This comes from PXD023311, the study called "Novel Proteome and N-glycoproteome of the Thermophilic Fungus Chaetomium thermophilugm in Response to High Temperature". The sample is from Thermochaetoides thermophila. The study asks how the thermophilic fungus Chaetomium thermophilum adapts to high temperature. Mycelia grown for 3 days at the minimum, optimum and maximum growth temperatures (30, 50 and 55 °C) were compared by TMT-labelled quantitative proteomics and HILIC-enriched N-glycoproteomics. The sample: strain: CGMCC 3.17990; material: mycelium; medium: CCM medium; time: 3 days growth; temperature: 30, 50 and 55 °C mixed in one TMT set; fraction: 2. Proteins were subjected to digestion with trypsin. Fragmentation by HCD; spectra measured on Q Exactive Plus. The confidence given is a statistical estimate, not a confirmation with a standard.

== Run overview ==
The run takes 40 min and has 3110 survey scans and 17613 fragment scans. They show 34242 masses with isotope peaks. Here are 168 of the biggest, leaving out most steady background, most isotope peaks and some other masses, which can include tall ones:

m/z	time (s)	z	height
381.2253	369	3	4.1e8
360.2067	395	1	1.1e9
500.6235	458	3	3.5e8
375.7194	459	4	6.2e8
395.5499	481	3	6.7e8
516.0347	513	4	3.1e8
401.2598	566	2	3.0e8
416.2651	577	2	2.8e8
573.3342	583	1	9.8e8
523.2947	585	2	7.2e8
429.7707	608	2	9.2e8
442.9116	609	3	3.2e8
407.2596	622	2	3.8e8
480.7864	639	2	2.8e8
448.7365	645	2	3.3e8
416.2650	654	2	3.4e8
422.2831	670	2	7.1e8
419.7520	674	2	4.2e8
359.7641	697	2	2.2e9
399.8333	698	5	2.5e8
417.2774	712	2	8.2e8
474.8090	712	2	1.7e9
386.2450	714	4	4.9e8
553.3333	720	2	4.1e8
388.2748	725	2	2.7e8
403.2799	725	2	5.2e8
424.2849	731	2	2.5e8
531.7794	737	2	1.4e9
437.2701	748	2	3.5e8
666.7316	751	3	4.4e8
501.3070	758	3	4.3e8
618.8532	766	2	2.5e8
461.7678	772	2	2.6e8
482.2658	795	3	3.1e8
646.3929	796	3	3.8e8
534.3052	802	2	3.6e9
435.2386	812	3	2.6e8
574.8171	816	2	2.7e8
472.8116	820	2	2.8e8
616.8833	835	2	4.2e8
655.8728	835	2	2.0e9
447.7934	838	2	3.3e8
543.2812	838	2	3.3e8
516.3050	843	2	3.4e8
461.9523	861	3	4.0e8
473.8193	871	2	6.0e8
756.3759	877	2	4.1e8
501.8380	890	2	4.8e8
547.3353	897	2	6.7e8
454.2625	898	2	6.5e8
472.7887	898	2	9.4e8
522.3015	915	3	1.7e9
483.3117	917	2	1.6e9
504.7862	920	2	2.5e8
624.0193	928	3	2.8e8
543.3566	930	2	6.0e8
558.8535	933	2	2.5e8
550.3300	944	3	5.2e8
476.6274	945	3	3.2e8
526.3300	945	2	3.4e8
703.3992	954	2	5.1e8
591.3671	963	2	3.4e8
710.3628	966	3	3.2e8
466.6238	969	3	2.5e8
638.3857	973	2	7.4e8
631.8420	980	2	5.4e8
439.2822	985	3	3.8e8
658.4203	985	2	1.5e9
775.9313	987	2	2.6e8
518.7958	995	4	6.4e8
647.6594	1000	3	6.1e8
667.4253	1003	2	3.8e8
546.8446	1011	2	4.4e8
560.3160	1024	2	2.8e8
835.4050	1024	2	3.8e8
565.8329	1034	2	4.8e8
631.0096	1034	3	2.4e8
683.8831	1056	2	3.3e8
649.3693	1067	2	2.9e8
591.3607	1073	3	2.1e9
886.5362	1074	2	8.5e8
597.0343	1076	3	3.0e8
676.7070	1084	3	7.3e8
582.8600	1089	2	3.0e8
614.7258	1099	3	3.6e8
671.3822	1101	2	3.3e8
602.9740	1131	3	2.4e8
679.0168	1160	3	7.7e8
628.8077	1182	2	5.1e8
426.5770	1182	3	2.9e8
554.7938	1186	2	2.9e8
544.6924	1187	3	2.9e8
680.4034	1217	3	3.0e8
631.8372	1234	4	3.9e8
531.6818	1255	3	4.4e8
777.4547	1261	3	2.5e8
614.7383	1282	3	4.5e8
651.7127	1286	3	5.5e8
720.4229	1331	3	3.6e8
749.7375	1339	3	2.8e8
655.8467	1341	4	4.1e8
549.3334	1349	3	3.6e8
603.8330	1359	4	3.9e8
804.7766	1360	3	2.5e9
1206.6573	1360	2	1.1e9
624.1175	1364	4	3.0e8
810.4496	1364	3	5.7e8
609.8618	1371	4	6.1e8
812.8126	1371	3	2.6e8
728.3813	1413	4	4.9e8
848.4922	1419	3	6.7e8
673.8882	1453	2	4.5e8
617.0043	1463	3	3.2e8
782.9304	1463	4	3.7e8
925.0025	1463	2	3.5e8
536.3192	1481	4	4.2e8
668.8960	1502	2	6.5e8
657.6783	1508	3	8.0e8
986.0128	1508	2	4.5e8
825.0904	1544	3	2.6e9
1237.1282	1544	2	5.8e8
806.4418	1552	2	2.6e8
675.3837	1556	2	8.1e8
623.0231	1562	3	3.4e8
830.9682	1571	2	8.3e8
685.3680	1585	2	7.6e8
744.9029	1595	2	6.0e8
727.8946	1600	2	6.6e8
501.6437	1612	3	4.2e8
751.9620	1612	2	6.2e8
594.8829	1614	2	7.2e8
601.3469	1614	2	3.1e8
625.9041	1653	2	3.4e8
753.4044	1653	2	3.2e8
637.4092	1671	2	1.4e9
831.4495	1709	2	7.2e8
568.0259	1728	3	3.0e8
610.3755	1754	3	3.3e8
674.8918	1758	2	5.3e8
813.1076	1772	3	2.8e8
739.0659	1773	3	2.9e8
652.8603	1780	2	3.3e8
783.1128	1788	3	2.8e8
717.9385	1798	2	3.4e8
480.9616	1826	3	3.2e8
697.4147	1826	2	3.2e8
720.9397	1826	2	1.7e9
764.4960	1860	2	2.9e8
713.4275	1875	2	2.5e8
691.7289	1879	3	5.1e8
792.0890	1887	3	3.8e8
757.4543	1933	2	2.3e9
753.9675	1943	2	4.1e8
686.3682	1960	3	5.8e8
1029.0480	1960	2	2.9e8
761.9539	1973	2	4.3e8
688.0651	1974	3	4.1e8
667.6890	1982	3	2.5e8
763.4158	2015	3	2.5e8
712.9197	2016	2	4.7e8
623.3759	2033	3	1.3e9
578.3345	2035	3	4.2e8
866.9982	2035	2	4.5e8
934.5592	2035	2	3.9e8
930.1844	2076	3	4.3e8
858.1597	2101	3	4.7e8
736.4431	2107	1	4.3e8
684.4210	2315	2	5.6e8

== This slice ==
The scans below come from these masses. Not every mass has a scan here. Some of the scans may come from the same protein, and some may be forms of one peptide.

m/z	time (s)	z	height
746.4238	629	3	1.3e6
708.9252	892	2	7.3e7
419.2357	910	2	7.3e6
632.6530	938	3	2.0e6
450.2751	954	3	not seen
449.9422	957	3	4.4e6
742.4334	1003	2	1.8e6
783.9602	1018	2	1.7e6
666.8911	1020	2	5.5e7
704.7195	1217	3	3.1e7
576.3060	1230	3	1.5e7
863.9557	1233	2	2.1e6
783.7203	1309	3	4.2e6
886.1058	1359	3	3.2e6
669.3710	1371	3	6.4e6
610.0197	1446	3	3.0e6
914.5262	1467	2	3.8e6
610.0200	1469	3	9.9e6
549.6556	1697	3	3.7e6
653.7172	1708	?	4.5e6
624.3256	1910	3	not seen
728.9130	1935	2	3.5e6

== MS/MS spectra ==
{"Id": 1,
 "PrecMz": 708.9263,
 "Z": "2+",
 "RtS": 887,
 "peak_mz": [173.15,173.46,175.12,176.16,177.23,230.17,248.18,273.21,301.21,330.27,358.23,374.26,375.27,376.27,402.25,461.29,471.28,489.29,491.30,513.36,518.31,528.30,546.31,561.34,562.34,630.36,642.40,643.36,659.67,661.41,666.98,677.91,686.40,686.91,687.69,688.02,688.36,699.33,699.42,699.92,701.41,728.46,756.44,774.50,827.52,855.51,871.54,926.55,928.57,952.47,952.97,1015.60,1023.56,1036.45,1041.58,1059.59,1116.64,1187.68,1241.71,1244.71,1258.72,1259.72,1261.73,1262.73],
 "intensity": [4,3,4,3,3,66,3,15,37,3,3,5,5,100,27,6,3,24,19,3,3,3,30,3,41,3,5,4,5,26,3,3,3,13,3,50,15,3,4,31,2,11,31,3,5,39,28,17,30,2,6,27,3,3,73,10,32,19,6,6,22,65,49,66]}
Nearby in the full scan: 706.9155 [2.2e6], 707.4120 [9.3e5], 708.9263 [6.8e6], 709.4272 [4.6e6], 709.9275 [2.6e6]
Proposed peptide: (+229.16)-ATSGPIVADK(+229.16)
Assignment confidence: 99%
Identified fragments: 230.17 (intact tag); 273.21 (a1); 301.21 (b1); 374.26 (a2); 376.27 (y1); 402.25 (b2); 461.29 (a3); 471.28 (b3-H2O); 489.29 (b3); 491.30 (y2); 518.31 (a4); 528.30 (b4-H2O); 546.31 (b4); 562.34 (y3); 643.36 (b5); 661.41 (y4); 699.92 (prec-H2O++); 756.44 (b6); 827.52 (a7); 855.51 (b7); 871.54 (y6); 926.55 (b8); 928.57 (y7); 1015.60 (y8); 1023.56 (b9-H2O); 1041.58 (b9); 1116.64 (y9)

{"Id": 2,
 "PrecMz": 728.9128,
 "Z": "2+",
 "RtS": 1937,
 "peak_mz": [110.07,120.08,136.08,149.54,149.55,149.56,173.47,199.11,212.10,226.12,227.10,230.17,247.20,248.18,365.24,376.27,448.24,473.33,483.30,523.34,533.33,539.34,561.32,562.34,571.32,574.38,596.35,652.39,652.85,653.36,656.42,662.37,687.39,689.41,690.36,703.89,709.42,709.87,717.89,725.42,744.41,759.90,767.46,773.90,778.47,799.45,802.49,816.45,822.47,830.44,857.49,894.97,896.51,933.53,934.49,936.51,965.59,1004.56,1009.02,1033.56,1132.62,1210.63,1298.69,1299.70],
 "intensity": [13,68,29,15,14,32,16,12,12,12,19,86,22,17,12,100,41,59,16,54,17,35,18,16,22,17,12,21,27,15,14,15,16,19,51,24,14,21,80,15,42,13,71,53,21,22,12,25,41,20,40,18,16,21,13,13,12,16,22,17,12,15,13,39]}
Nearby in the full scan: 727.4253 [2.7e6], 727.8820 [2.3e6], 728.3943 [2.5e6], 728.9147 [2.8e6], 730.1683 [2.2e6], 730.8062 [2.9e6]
Proposed peptide: unknown

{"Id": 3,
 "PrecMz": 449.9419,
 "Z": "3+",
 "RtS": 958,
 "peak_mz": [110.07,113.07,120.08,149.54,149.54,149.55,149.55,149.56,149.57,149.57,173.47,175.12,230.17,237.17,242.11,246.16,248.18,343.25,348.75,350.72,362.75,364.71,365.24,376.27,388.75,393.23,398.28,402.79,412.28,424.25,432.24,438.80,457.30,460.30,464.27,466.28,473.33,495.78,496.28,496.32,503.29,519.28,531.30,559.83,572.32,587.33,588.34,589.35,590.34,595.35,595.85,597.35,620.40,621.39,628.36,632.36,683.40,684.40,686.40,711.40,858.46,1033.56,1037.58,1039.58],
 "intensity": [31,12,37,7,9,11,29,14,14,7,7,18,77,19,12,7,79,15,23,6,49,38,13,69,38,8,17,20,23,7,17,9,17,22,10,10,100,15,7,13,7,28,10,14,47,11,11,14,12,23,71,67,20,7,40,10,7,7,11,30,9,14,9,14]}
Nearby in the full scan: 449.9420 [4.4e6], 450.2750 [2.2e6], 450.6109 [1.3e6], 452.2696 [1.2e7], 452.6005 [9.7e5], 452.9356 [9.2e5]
Proposed peptide: (+229.16)-LNDRFPK(+229.16)
Assignment confidence: 99%
Identified fragments: 120.08 (imm. F); 230.17 (intact tag); 237.17 (y2++); 343.25 (b1); 364.71 (b4++); 376.27 (y1); 388.75 (y4++); 457.30 (b2); 473.33 (y2); 503.29 (y6++); 572.32 (b3); 620.40 (y3); 711.40 (b4-NH3); 858.46 (b5-NH3)

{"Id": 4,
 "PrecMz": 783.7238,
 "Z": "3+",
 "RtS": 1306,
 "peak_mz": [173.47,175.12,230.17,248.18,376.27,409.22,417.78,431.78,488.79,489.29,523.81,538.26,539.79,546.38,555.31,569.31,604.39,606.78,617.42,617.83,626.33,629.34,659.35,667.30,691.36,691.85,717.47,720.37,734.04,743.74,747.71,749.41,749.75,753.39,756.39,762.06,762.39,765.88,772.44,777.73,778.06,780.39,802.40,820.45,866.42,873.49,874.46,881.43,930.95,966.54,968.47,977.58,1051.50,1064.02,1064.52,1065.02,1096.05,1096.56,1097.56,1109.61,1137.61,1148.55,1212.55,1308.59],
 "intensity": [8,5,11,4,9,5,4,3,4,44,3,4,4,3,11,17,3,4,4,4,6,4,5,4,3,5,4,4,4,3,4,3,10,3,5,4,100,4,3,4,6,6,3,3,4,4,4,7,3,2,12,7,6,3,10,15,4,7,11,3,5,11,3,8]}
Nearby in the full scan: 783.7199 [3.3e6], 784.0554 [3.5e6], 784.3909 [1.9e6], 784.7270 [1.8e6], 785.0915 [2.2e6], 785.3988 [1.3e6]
Proposed peptide: (+229.16)-K(+229.16)AGFDC(+57.02)PM(+15.99)STLEESFR
Assignment confidence: 99%
Identified fragments: 175.12 (y1); 230.17 (intact tag); 409.22 (y3); 431.78 (b4++); 489.29 (b5++); 538.26 (y4); 569.31 (b6++); 606.78 (y10++); 617.83 (b7++); 667.30 (y5); 691.36 (b8++); 691.85 (b8++ M+1); 762.39 (prec-CH4SO+++); 778.06 (prec-NH3+++); 780.39 (y6); 881.43 (y7); 968.47 (y8); 977.58 (b5); 1051.50 (y9-CH4SO); 1109.61 (a6); 1137.61 (b6); 1148.55 (y10-CH4SO); 1212.55 (y10); 1308.59 (y11-CH4SO)

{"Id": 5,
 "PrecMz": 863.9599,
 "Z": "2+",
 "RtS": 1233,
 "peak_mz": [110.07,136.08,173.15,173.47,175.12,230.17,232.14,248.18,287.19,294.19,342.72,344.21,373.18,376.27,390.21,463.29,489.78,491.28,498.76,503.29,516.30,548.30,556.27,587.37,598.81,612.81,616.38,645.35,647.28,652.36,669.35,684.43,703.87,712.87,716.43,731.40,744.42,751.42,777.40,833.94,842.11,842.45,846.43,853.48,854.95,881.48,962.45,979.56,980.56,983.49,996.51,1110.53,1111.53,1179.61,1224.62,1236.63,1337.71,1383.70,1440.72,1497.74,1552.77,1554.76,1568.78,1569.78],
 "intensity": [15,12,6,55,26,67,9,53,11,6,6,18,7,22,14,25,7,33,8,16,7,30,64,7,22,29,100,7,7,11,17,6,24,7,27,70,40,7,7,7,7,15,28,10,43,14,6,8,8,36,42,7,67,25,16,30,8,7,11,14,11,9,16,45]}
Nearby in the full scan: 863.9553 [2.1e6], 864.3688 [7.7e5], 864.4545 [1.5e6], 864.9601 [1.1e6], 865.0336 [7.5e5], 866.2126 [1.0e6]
Proposed peptide: (+229.16)-GGFGPVHDDILSAGR
Assignment confidence: 99%
Identified fragments: 110.07 (imm. H); 175.12 (y1); 230.17 (intact tag); 232.14 (y2); 287.19 (b1); 344.21 (b2); 373.18 (y4-NH3); 390.21 (y4); 463.29 (a3); 491.28 (b3); 498.76 (b8++); 503.29 (y5); 548.30 (b4); 556.27 (b9++); 612.81 (b10++); 616.38 (y6); 645.35 (b5); 669.35 (b11++); 703.87 (b12-H2O++); 712.87 (b12++); 716.43 (a6); 731.40 (y7); 744.42 (b6); 846.43 (y8); 853.48 (a7); 854.95 (prec-H2O++); 881.48 (b7); 983.49 (y9); 996.51 (b8); 1111.53 (b9); 1179.61 (y11); 1224.62 (b10); 1236.63 (y12); 1337.71 (b11); 1383.70 (y13); 1440.72 (y14)

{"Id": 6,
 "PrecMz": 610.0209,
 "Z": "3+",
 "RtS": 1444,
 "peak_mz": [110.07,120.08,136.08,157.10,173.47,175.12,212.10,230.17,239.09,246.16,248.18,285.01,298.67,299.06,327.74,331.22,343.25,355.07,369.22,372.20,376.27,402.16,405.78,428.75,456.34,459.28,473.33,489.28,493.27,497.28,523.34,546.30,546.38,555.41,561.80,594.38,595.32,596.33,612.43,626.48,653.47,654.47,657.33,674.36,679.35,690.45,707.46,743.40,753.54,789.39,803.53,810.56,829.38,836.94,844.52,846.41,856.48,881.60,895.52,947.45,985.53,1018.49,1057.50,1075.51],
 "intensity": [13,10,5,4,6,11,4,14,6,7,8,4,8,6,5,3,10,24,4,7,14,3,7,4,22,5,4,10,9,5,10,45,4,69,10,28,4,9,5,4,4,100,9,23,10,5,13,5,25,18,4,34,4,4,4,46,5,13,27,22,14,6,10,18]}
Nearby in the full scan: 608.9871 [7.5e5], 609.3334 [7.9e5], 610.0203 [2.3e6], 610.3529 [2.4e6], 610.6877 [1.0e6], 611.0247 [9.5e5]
Proposed peptide: (+229.16)-LIVVVGATGN(+0.98)QGGSVAR
Assignment confidence: 98%
Identified fragments: 157.10 (internal VG); 175.12 (y1); 230.17 (intact tag); 246.16 (y2); 343.25 (b1); 402.16 (internal TGN(+0.98)Q); 456.34 (b2); 489.28 (y5); 546.30 (y6); 555.41 (b3); 626.48 (a4); 654.47 (b4); 657.33 (y7-NH3); 674.36 (y7); 743.40 (y16++); 753.54 (b5); 789.39 (y8); 810.56 (b6); 829.38 (y9-NH3); 846.41 (y9); 881.60 (b7); 947.45 (y10); 1018.49 (y11); 1057.50 (y12-H2O); 1075.51 (y12)

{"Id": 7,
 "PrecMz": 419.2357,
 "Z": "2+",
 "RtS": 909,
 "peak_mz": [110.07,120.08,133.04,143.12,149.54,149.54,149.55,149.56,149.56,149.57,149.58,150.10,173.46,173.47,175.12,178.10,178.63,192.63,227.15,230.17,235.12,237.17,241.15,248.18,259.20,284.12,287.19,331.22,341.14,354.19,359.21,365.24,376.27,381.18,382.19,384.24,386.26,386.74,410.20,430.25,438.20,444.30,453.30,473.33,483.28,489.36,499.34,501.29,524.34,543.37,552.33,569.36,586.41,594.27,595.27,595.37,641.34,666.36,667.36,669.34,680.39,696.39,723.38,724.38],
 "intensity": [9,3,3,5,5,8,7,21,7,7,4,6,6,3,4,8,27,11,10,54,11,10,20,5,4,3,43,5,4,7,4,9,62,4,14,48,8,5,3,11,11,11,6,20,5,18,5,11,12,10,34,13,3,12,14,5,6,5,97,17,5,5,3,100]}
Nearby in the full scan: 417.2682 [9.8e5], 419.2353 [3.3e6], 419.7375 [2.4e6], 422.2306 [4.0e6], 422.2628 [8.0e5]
Proposed peptide: no confident match

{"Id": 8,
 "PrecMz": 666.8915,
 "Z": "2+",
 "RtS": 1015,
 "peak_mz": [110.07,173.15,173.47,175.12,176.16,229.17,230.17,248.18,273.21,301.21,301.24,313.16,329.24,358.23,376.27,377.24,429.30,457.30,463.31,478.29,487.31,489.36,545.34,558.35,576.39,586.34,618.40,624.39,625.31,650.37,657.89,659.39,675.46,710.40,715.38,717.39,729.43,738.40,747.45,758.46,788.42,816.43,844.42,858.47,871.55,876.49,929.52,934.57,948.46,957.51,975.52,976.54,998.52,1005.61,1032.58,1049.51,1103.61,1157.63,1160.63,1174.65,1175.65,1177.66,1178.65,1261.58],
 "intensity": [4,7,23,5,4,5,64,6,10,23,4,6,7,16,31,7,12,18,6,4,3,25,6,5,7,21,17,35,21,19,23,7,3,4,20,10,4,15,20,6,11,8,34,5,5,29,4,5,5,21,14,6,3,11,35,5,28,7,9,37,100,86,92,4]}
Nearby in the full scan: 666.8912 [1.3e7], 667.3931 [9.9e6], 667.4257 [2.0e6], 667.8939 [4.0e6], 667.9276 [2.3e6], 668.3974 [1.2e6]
Proposed peptide: (+229.16)-AGVEEELK(+229.16)
Assignment confidence: 99%
Identified fragments: 230.17 (intact tag); 273.21 (a1); 301.21 (b1); 358.23 (b2); 376.27 (y1); 429.30 (a3); 457.30 (b3); 489.36 (y2); 558.35 (a4); 586.34 (b4); 618.40 (y3); 657.89 (prec-H2O++); 715.38 (b5); 729.43 (y4-H2O); 747.45 (y4); 816.43 (a6); 844.42 (b6); 858.47 (y5-H2O); 876.49 (y5); 957.51 (b7); 1032.58 (y7)
Likely co-fragmented peptide: (+229.16)-VASTAVISK(+229.16), charge 2, m/z 667.43; its peaks: 463.31 (y2); 487.31 (b3); 576.39 (y3); 659.39 (b5); 675.46 (y4); 758.46 (b6); 871.55 (b7); 934.57 (y7); 1005.61 (y8)

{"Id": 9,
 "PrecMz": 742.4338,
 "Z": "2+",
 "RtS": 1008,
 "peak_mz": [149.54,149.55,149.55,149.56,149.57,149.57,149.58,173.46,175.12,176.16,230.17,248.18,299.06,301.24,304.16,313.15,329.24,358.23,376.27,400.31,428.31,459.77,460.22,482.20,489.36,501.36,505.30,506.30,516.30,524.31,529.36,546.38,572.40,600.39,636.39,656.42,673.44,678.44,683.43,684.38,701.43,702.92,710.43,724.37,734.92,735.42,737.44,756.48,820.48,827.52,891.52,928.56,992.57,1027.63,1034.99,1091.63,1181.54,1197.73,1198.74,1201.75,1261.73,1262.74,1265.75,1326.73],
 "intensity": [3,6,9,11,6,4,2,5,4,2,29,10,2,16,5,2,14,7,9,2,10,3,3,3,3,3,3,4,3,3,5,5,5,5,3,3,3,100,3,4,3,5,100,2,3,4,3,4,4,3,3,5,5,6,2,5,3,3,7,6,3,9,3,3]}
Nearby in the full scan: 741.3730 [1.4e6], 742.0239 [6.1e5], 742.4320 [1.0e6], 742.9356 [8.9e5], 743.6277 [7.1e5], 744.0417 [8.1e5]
Proposed peptide: (+229.16)-VVTAM(+15.99)TM(+15.99)LK(+229.16)
Assignment confidence: 90%
Identified fragments: 230.17 (intact tag); 301.24 (a1); 329.24 (b1); 376.27 (y1); 400.31 (a2); 428.31 (b2); 489.36 (y2); 501.36 (a3); 529.36 (b3); 572.40 (a4); 600.39 (b4); 636.39 (y3); 673.44 (y4-CH4SO); 683.43 (b5-CH4SO); 710.43 (prec-CH4SO++); 737.44 (y4); 820.48 (y5-CH4SO); 891.52 (y6-CH4SO); 992.57 (y7-CH4SO); 1091.63 (y8-CH4SO)

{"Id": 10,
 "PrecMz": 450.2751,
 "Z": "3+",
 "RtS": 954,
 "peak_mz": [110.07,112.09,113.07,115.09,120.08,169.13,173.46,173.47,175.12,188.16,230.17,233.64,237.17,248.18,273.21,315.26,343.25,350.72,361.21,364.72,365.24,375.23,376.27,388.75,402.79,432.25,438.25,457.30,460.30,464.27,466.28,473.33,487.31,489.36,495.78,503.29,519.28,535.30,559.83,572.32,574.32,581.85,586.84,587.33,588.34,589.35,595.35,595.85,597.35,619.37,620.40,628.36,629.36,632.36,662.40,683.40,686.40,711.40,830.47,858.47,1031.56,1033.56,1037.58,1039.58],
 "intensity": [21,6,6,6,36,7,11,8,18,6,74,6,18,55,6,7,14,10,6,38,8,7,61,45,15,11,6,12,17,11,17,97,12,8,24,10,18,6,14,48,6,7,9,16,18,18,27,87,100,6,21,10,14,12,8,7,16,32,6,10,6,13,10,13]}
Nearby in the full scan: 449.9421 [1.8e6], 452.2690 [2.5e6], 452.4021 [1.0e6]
Proposed peptide: (+229.16)-LNDRFPK(+229.16) picked at isotope +1
Assignment confidence: 99%
Identified fragments: 112.09 (imm. R-NH3); 120.08 (imm. F); 230.17 (intact tag); 237.17 (y2++); 315.26 (a1); 343.25 (b1); 364.72 (b4++); 376.27 (y1); 388.75 (y4++); 438.25 (b5++); 457.30 (b2); 473.33 (y2); 503.29 (y6++); 572.32 (b3); 620.40 (y3); 711.40 (b4-NH3); 858.47 (b5-NH3)

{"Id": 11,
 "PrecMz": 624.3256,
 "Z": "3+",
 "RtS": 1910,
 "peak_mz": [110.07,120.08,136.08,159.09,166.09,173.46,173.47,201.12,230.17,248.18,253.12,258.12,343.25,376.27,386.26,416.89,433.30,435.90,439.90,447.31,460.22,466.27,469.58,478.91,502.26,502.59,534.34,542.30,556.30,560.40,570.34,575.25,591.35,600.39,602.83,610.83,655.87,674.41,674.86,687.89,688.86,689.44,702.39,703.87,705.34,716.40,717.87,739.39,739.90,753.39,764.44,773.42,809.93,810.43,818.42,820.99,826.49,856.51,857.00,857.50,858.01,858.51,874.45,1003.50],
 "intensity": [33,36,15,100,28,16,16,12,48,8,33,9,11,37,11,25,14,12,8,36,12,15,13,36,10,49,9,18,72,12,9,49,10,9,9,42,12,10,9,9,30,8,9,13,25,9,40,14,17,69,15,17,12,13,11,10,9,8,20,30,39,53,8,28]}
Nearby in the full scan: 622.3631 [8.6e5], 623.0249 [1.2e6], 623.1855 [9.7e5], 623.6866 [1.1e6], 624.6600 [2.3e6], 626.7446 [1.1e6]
Proposed peptide: (+229.16)-DDDGRLPIHWAISF
Assignment confidence: 99%
Identified fragments: 110.07 (imm. H); 120.08 (imm. F); 159.09 (imm. W); 166.09 (y1); 230.17 (intact tag); 253.12 (y2); 460.22 (b2); 542.30 (y9++); 556.30 (b8++); 575.25 (b3); 717.87 (b10++); 753.39 (b11++); 809.93 (b12++); 810.43 (b12++ M+1)

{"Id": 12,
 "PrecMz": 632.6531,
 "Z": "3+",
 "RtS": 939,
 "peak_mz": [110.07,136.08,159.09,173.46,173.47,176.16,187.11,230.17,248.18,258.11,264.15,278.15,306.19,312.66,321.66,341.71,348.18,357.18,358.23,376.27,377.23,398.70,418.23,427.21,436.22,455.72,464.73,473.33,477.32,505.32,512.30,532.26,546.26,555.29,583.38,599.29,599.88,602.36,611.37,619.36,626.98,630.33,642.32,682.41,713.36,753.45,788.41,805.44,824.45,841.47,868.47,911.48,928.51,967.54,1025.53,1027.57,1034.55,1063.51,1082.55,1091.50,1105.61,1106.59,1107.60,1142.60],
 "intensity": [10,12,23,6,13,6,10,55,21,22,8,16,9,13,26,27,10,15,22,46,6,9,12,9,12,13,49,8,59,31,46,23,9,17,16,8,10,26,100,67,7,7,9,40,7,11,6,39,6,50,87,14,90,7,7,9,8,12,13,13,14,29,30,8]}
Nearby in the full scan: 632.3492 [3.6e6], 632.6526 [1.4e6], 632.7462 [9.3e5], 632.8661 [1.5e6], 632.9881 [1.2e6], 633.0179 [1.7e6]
Proposed peptide: (+229.16)-GMHSATGGYWNEK(+229.16)
Assignment confidence: 99%
Identified fragments: 110.07 (imm. H); 136.08 (imm. Y); 159.09 (imm. W); 230.17 (intact tag); 278.15 (b3++); 312.66 (b4-H2O++); 321.66 (b4++); 348.18 (b5-H2O++); 357.18 (b5++); 376.27 (y1); 398.70 (b6-H2O++); 418.23 (b2); 427.21 (b7-H2O++); 436.22 (b7++); 455.72 (b8-H2O++); 464.73 (b8++); 505.32 (y2); 546.26 (b9++); 555.29 (b3); 619.36 (y3); 626.98 (prec-NH3+++); 642.32 (b4); 713.36 (b5); 788.41 (y4-NH3); 805.44 (y4); 1025.53 (y6); 1063.51 (a9); 1082.55 (y7); 1091.50 (b9)

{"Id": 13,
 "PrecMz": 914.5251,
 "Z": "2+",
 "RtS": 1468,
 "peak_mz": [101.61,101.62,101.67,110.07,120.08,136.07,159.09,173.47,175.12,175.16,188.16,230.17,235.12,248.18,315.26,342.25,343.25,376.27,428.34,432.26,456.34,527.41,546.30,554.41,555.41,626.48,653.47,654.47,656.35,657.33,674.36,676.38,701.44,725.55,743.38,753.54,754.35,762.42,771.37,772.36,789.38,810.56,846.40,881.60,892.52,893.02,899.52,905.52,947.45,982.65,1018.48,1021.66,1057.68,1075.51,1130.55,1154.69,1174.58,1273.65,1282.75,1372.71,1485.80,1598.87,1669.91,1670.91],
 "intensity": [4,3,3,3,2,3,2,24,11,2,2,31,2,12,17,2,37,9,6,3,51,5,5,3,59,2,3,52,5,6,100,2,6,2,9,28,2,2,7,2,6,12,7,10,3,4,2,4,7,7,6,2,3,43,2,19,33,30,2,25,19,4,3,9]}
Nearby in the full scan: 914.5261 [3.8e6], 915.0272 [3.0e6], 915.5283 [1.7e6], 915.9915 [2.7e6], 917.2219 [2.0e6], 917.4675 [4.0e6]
Same neutral mass as scan 6, at another charge and at about the same time. Recurring here: that scan's y1, y6, y7, y8, y9, y10, y11 and y12.
Proposed peptide: (+229.16)-LIVVVGATGN(+0.98)QGGSVAR
Assignment confidence: 99%
Identified fragments: 175.12 (y1); 230.17 (intact tag); 315.26 (a1); 343.25 (b1); 428.34 (a2); 432.26 (y4); 456.34 (b2); 527.41 (a3); 546.30 (y6); 555.41 (b3); 626.48 (a4); 654.47 (b4); 656.35 (y7-H2O); 657.33 (y7-NH3); 674.36 (y7); 725.55 (a5); 753.54 (b5); 771.37 (y8-H2O); 772.36 (y8-NH3); 789.38 (y8); 810.56 (b6); 846.40 (y9); 881.60 (b7); 905.52 (prec-H2O++); 947.45 (y10); 982.65 (b8); 1018.48 (y11); 1021.66 (b9-H2O); 1075.51 (y12); 1154.69 (b10); 1174.58 (y13); 1273.65 (y14); 1282.75 (b11); 1372.71 (y15); 1485.80 (y16)

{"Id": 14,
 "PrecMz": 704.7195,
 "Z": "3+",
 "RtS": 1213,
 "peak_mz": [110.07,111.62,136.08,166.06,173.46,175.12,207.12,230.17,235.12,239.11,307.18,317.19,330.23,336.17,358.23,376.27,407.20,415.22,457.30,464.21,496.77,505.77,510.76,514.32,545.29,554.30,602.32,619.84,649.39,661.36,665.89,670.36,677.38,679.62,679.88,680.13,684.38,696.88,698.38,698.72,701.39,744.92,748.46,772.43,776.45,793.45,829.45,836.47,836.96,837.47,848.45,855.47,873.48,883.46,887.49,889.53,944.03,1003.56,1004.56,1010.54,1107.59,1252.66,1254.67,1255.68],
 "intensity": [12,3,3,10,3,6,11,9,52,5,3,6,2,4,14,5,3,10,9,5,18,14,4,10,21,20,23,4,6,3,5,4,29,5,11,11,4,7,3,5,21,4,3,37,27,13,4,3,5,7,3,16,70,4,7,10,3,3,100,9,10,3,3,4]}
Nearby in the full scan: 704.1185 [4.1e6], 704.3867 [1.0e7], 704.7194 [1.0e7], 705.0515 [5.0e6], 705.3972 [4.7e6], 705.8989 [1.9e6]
Proposed peptide: (+229.16)-QVGYVLDPHTAVGVEAAR picked at isotope +1
Assignment confidence: 99%
Identified fragments: 110.07 (imm. H); 136.08 (imm. Y); 175.12 (y1); 207.12 (internal PH-CO); 230.17 (intact tag); 235.12 (internal PH); 239.11 (internal HT); 317.19 (y3); 330.23 (a1); 336.17 (internal PHT); 358.23 (b1); 407.20 (internal PHTA); 457.30 (b2); 496.77 (y10-H2O++); 505.77 (y10++); 514.32 (b3); 554.30 (y11++); 602.32 (y6); 619.84 (b9++); 649.39 (a4); 661.36 (b10-H2O++); 670.36 (b10++); 677.38 (b4); 698.38 (prec-H2O+++); 698.72 (prec-NH3+++); 701.39 (y7); 748.46 (a5); 772.43 (y8); 776.45 (b5); 855.47 (y9-H2O); 873.48 (y9); 889.53 (b6); 1004.56 (b7); 1010.54 (y10); 1107.59 (y11)

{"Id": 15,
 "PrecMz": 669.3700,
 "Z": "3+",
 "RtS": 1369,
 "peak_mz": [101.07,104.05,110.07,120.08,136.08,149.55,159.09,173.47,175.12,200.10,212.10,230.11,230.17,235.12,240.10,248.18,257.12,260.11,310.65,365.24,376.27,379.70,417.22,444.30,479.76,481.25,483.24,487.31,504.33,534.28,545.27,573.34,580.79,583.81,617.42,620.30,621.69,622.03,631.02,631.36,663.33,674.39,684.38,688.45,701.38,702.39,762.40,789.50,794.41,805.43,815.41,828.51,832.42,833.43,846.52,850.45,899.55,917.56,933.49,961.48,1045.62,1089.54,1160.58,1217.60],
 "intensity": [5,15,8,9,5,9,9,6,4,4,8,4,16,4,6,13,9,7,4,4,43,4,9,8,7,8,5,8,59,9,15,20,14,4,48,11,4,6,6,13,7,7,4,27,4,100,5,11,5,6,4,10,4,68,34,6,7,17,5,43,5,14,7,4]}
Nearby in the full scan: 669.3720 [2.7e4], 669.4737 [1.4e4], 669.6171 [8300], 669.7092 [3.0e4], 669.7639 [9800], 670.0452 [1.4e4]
Proposed peptide: (+229.16)-TIEEMQQAGTALQK(+229.16)
Assignment confidence: 99%
Identified fragments: 101.07 (imm. Q); 104.05 (imm. M); 200.10 (internal QA); 212.10 (internal AGT-H2O); 230.11 (internal AGT); 230.17 (intact tag); 257.12 (internal QQ); 260.11 (internal MQ); 376.27 (y1); 444.30 (b2); 487.31 (y2-NH3); 504.33 (y2); 573.34 (b3); 617.42 (y3); 674.39 (a4); 684.38 (b4-H2O); 688.45 (y4); 702.39 (b4); 789.50 (y5); 805.43 (a5); 828.51 (y6-H2O); 833.43 (b5); 846.52 (y6); 899.55 (y7-H2O); 917.56 (y7); 933.49 (a6); 961.48 (b6); 1045.62 (y8); 1089.54 (b7); 1160.58 (b8); 1217.60 (b9)

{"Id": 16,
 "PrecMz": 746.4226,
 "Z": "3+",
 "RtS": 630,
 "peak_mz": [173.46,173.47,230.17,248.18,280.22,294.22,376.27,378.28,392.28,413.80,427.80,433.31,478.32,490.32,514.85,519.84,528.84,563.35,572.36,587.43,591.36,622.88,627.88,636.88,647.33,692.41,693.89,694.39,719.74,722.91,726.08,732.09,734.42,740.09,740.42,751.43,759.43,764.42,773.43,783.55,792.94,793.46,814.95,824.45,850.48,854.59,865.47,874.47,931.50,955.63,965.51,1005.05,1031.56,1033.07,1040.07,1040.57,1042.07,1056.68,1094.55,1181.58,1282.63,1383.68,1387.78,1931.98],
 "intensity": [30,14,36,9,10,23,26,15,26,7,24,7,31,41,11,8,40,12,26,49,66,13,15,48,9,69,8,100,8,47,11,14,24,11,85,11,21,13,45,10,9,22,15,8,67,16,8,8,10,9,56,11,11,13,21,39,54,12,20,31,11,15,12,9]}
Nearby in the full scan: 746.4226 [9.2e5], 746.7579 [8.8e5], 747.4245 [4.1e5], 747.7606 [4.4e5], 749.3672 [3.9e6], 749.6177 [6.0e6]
Proposed peptide: (+229.16)-K(+229.16)PVATTSEDGTTTNK(+229.16)
Assignment confidence: 99%
Identified fragments: 230.17 (intact tag); 294.22 (b1++); 376.27 (y1); 392.28 (b3++); 427.80 (b4++); 478.32 (b5++); 490.32 (y2); 519.84 (b6-H2O++); 528.84 (b6++); 563.35 (b7-H2O++); 572.36 (b7++); 587.43 (b1); 591.36 (y3); 627.88 (b8-H2O++); 636.88 (b8++); 692.41 (y4); 694.39 (b9++); 722.91 (b10++); 740.42 (prec-H2O+++); 764.42 (b11-H2O++); 773.43 (b11++); 783.55 (b3); 793.46 (y5); 814.95 (b12-H2O++); 850.48 (y6); 854.59 (b4); 865.47 (b13-H2O++); 874.47 (b13++); 931.50 (b14++); 955.63 (b5); 965.51 (y7); 1056.68 (b6); 1094.55 (y8); 1181.58 (y9); 1282.63 (y10); 1383.68 (y11); 1387.78 (b9)

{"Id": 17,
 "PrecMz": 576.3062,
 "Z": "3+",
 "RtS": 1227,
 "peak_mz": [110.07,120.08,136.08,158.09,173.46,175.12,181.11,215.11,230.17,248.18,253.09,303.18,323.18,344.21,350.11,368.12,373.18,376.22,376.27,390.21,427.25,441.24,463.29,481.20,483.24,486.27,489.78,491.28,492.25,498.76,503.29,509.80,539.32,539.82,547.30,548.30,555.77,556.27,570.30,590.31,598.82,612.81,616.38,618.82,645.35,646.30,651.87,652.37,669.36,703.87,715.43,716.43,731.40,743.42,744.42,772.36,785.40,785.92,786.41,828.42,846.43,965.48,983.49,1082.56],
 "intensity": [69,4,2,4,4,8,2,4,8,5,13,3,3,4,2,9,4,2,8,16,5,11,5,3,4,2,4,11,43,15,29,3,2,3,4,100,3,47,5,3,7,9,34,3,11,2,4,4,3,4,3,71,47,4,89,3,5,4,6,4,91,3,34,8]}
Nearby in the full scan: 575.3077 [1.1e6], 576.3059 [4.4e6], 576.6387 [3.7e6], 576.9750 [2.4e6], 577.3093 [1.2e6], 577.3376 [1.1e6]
The same neutral mass as scan 5, at another charge and at about the same time. The peaks in common include that scan's b11++, y1, y4, y5, y6, y7, y8 and y9.
Proposed peptide: (+229.16)-GGFGPVHDDILSAGR
Assignment confidence: 99%
Identified fragments: 110.07 (imm. H); 120.08 (imm. F); 158.09 (y1-NH3); 175.12 (y1); 215.11 (y2-NH3); 230.17 (intact tag); 253.09 (internal HD); 303.18 (y3); 344.21 (b2); 368.12 (internal HDD); 373.18 (y4-NH3); 390.21 (y4); 441.24 (b7++); 463.29 (a3); 481.20 (internal HDDI); 483.24 (y9-H2O++); 486.27 (y5-NH3); 491.28 (b3); 492.25 (y9++); 498.76 (b8++); 503.29 (y5); 548.30 (b4); 556.27 (b9++); 570.30 (prec-H2O+++); 590.31 (y11++); 612.81 (b10++); 616.38 (y6); 618.82 (y12++); 645.35 (b5); 669.36 (b11++); 703.87 (b12-H2O++); 716.43 (a6); 731.40 (y7); 744.42 (b6); 828.42 (y8-H2O); 846.43 (y8); 965.48 (y9-H2O); 983.49 (y9); 1082.56 (y10)

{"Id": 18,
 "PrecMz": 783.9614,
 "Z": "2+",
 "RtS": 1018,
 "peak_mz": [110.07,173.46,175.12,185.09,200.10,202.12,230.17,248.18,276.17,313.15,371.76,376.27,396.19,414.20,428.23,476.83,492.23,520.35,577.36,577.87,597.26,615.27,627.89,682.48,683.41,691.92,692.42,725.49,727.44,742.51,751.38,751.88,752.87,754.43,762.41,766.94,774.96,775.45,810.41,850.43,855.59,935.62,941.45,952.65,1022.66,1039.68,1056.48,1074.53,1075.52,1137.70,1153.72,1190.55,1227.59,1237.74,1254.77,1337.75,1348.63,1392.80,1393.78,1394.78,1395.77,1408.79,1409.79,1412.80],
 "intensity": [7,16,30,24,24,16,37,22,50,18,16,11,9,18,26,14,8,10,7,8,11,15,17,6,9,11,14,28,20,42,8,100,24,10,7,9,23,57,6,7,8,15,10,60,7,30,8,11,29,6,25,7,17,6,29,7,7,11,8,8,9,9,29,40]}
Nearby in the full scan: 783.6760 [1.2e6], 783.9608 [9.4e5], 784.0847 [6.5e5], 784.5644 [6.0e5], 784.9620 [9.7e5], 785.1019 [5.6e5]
Proposed peptide: (+42.01)-AAQTNSPIPLK(+229.16)R
Assignment confidence: 99%
Identified fragments: 175.12 (y1); 185.09 (b2); 200.10 (internal AQ); 230.17 (intact tag); 313.15 (b3); 396.19 (b4-H2O); 414.20 (b4); 476.83 (y6++); 520.35 (y7++); 577.36 (y8++); 577.87 (y8++ M+1); 597.26 (b6-H2O); 615.27 (b6); 627.89 (y9++); 683.41 (y10-NH3++); 691.92 (y10++); 692.42 (y10++ M+1); 725.49 (y4-NH3); 727.44 (y11++); 742.51 (y4); 774.96 (prec-H2O++); 775.45 (prec-NH3++); 855.59 (y5); 935.62 (y6-NH3); 952.65 (y6); 1022.66 (y7-NH3); 1039.68 (y7); 1153.72 (y8); 1237.74 (y9-NH3); 1254.77 (y9); 1392.80 (b11)

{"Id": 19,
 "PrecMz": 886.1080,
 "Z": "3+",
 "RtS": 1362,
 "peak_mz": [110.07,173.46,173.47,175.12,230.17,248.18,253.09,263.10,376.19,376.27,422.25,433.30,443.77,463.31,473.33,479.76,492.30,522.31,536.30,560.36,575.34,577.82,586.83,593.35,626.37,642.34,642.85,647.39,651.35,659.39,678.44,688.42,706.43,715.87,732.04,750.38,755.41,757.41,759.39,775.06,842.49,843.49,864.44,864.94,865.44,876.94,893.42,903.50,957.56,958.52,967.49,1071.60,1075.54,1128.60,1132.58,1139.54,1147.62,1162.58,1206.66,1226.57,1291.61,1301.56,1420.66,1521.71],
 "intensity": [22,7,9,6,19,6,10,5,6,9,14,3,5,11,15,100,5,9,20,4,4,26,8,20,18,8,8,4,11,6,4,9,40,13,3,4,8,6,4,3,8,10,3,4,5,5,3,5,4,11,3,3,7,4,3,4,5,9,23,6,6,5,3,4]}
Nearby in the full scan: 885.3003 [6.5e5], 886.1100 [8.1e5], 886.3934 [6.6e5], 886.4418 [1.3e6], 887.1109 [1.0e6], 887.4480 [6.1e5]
Proposed peptide: (+229.16)-YVTIHDLTEESGDK(+229.16)M(+15.99)EVDT
Assignment confidence: 99%
Identified fragments: 110.07 (imm. H); 230.17 (intact tag); 253.09 (internal HD); 422.25 (b5++); 479.76 (b6++); 492.30 (b2); 536.30 (b7++); 575.34 (b3-H2O); 577.82 (b8-H2O++); 586.83 (b8++); 593.35 (b3); 642.34 (b9-H2O++); 642.85 (b9-H2O++ M+1); 651.35 (b9++); 678.44 (a4); 688.42 (b4-H2O); 706.43 (b4); 715.87 (b10++); 750.38 (b11-H2O++); 759.39 (b11++); 843.49 (b5); 903.50 (y6-CH4SO); 958.52 (b6); 967.49 (y6); 1071.60 (b7); 1075.54 (y8-CH4SO); 1139.54 (y8); 1162.58 (y9-CH4SO); 1226.57 (y9); 1291.61 (y10-CH4SO); 1420.66 (y11-CH4SO); 1521.71 (y12-CH4SO)

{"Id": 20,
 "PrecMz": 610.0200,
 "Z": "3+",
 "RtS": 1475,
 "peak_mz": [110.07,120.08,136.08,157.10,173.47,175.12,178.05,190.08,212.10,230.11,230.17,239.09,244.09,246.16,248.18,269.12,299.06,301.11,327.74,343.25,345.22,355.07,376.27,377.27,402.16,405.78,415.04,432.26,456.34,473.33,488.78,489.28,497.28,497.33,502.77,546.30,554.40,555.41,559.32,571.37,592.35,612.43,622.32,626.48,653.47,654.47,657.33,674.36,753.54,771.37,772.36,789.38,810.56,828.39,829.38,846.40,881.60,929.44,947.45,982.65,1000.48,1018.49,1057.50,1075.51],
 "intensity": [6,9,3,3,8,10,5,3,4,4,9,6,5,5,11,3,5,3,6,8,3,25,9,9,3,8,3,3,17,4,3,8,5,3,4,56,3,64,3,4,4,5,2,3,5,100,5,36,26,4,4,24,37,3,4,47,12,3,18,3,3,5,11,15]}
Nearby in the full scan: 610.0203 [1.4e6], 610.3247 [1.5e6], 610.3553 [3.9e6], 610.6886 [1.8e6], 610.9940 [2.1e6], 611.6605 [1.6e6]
Same neutral mass as scan 13, at another charge and at about the same time. Recurring here: scan 13's y4, y6, y7, y8, y9, y10, y11 and y12.
Proposed peptide: (+229.16)-LIVVVGATGN(+0.98)QGGSVAR
Assignment confidence: 98%
Identified fragments: 157.10 (internal VG); 175.12 (y1); 212.10 (internal GAT-H2O); 230.11 (internal GAT); 230.17 (intact tag); 244.09 (internal N(+0.98)Q); 246.16 (y2); 301.11 (internal GN(+0.98)Q); 343.25 (b1); 345.22 (y3); 402.16 (internal TGN(+0.98)Q); 432.26 (y4); 456.34 (b2); 489.28 (y5); 546.30 (y6); 555.41 (b3); 626.48 (a4); 654.47 (b4); 657.33 (y7-NH3); 674.36 (y7); 753.54 (b5); 771.37 (y8-H2O); 772.36 (y8-NH3); 789.38 (y8); 810.56 (b6); 828.39 (y9-H2O); 829.38 (y9-NH3); 846.40 (y9); 881.60 (b7); 929.44 (y10-H2O); 947.45 (y10); 982.65 (b8); 1000.48 (y11-H2O); 1018.49 (y11); 1057.50 (y12-H2O); 1075.51 (y12)

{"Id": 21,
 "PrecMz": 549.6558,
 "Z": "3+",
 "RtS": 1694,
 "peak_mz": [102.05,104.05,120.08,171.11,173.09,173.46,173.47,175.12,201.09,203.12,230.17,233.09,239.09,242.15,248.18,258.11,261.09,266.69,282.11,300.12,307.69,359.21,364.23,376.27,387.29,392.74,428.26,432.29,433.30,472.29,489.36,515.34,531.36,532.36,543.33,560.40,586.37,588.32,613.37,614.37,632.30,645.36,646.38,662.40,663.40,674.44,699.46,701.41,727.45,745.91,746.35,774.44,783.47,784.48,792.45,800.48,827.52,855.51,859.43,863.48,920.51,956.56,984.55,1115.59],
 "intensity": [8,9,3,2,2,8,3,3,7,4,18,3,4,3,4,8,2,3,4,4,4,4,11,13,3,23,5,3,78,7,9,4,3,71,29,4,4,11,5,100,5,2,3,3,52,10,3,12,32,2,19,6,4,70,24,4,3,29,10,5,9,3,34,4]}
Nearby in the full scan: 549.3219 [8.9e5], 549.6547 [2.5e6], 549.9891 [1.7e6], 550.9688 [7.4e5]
Proposed peptide: unknown

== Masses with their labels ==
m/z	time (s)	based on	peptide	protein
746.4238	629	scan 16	(+229.16)-K(+229.16)PVATTSEDGTTTNK(+229.16)	Putative dynein light chain protein (G0S9H8)
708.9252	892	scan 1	(+229.16)-ATSGPIVADK(+229.16)	proteasome endopeptidase complex (G0SBS7)
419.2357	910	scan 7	unknown	-
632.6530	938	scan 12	(+229.16)-GMHSATGGYWNEK(+229.16)	Putative dynein light chain protein (G0S9H8)
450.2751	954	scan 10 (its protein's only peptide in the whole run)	(+229.16)-LNDRFPK(+229.16) picked at isotope +1	Tubulin gamma chain (G0S9I5) (rests on one peptide)
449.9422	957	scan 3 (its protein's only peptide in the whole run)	(+229.16)-LNDRFPK(+229.16)	Tubulin gamma chain (G0S9I5) (rests on one peptide)
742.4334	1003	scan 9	(+229.16)-VVTAM(+15.99)TM(+15.99)LK(+229.16)	proteasome endopeptidase complex (G0SBS7)
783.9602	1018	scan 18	(+42.01)-AAQTNSPIPLK(+229.16)R	Putative dynein light chain protein (G0S9H8)
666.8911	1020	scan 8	(+229.16)-AGVEEELK(+229.16)	Threonine synthase (G0RZ80)
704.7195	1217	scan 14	(+229.16)-QVGYVLDPHTAVGVEAAR picked at isotope +1	Threonine synthase (G0RZ80)
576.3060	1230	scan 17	(+229.16)-GGFGPVHDDILSAGR	Threonine synthase (G0RZ80)
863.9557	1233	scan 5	(+229.16)-GGFGPVHDDILSAGR	Threonine synthase (G0RZ80)
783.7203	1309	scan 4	(+229.16)-K(+229.16)AGFDC(+57.02)PM(+15.99)STLEESFR	NmrA-like domain-containing protein (G0SFV9)
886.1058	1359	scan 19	(+229.16)-YVTIHDLTEESGDK(+229.16)M(+15.99)EVDT	proteasome endopeptidase complex (G0SBS7)
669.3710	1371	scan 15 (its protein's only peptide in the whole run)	(+229.16)-TIEEMQQAGTALQK(+229.16)	Peptidyl-prolyl cis-trans isomerase-like 1 (G0SES0) (rests on one peptide)
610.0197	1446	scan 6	(+229.16)-LIVVVGATGN(+0.98)QGGSVAR	NmrA-like domain-containing protein (G0SFV9)
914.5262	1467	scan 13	(+229.16)-LIVVVGATGN(+0.98)QGGSVAR	NmrA-like domain-containing protein (G0SFV9)
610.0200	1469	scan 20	(+229.16)-LIVVVGATGN(+0.98)QGGSVAR	NmrA-like domain-containing protein (G0SFV9)
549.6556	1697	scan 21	unknown	-
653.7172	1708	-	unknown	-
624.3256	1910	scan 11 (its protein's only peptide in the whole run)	(+229.16)-DDDGRLPIHWAISF	Putative proteasome regulatory protein (G0S065) (rests on one peptide)
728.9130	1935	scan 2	unknown	-

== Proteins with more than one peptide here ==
- Scans 1, 9 and 19: 3 peptides of proteasome endopeptidase complex (CTHT_0054640, G0SBS7, Chaetomium thermophilum). These scans cover residues 49-58, 105-113 and 254-272 of its 272 residues.
- Scans 4, 6, 13 and 20: 2 peptides of NmrA-like domain-containing protein (CTHT_0072310, G0SFV9, Chaetomium thermophilum). These scans cover residues 12-28 and 326-341 of its 356 residues.
- Scans 5, 8, 14 and 17: 3 peptides of Threonine synthase (CTHT_0002020, G0RZ80, Chaetomium thermophilum). These scans cover residues 400-414, 437-454 and 528-535 of its 541 residues.
- Scans 12, 16 and 18: 3 peptides of Putative dynein light chain protein (CTHT_0045940, G0S9H8, Chaetomium thermophilum). These scans cover residues 2-13, 86-100 and 108-120 of its 147 residues.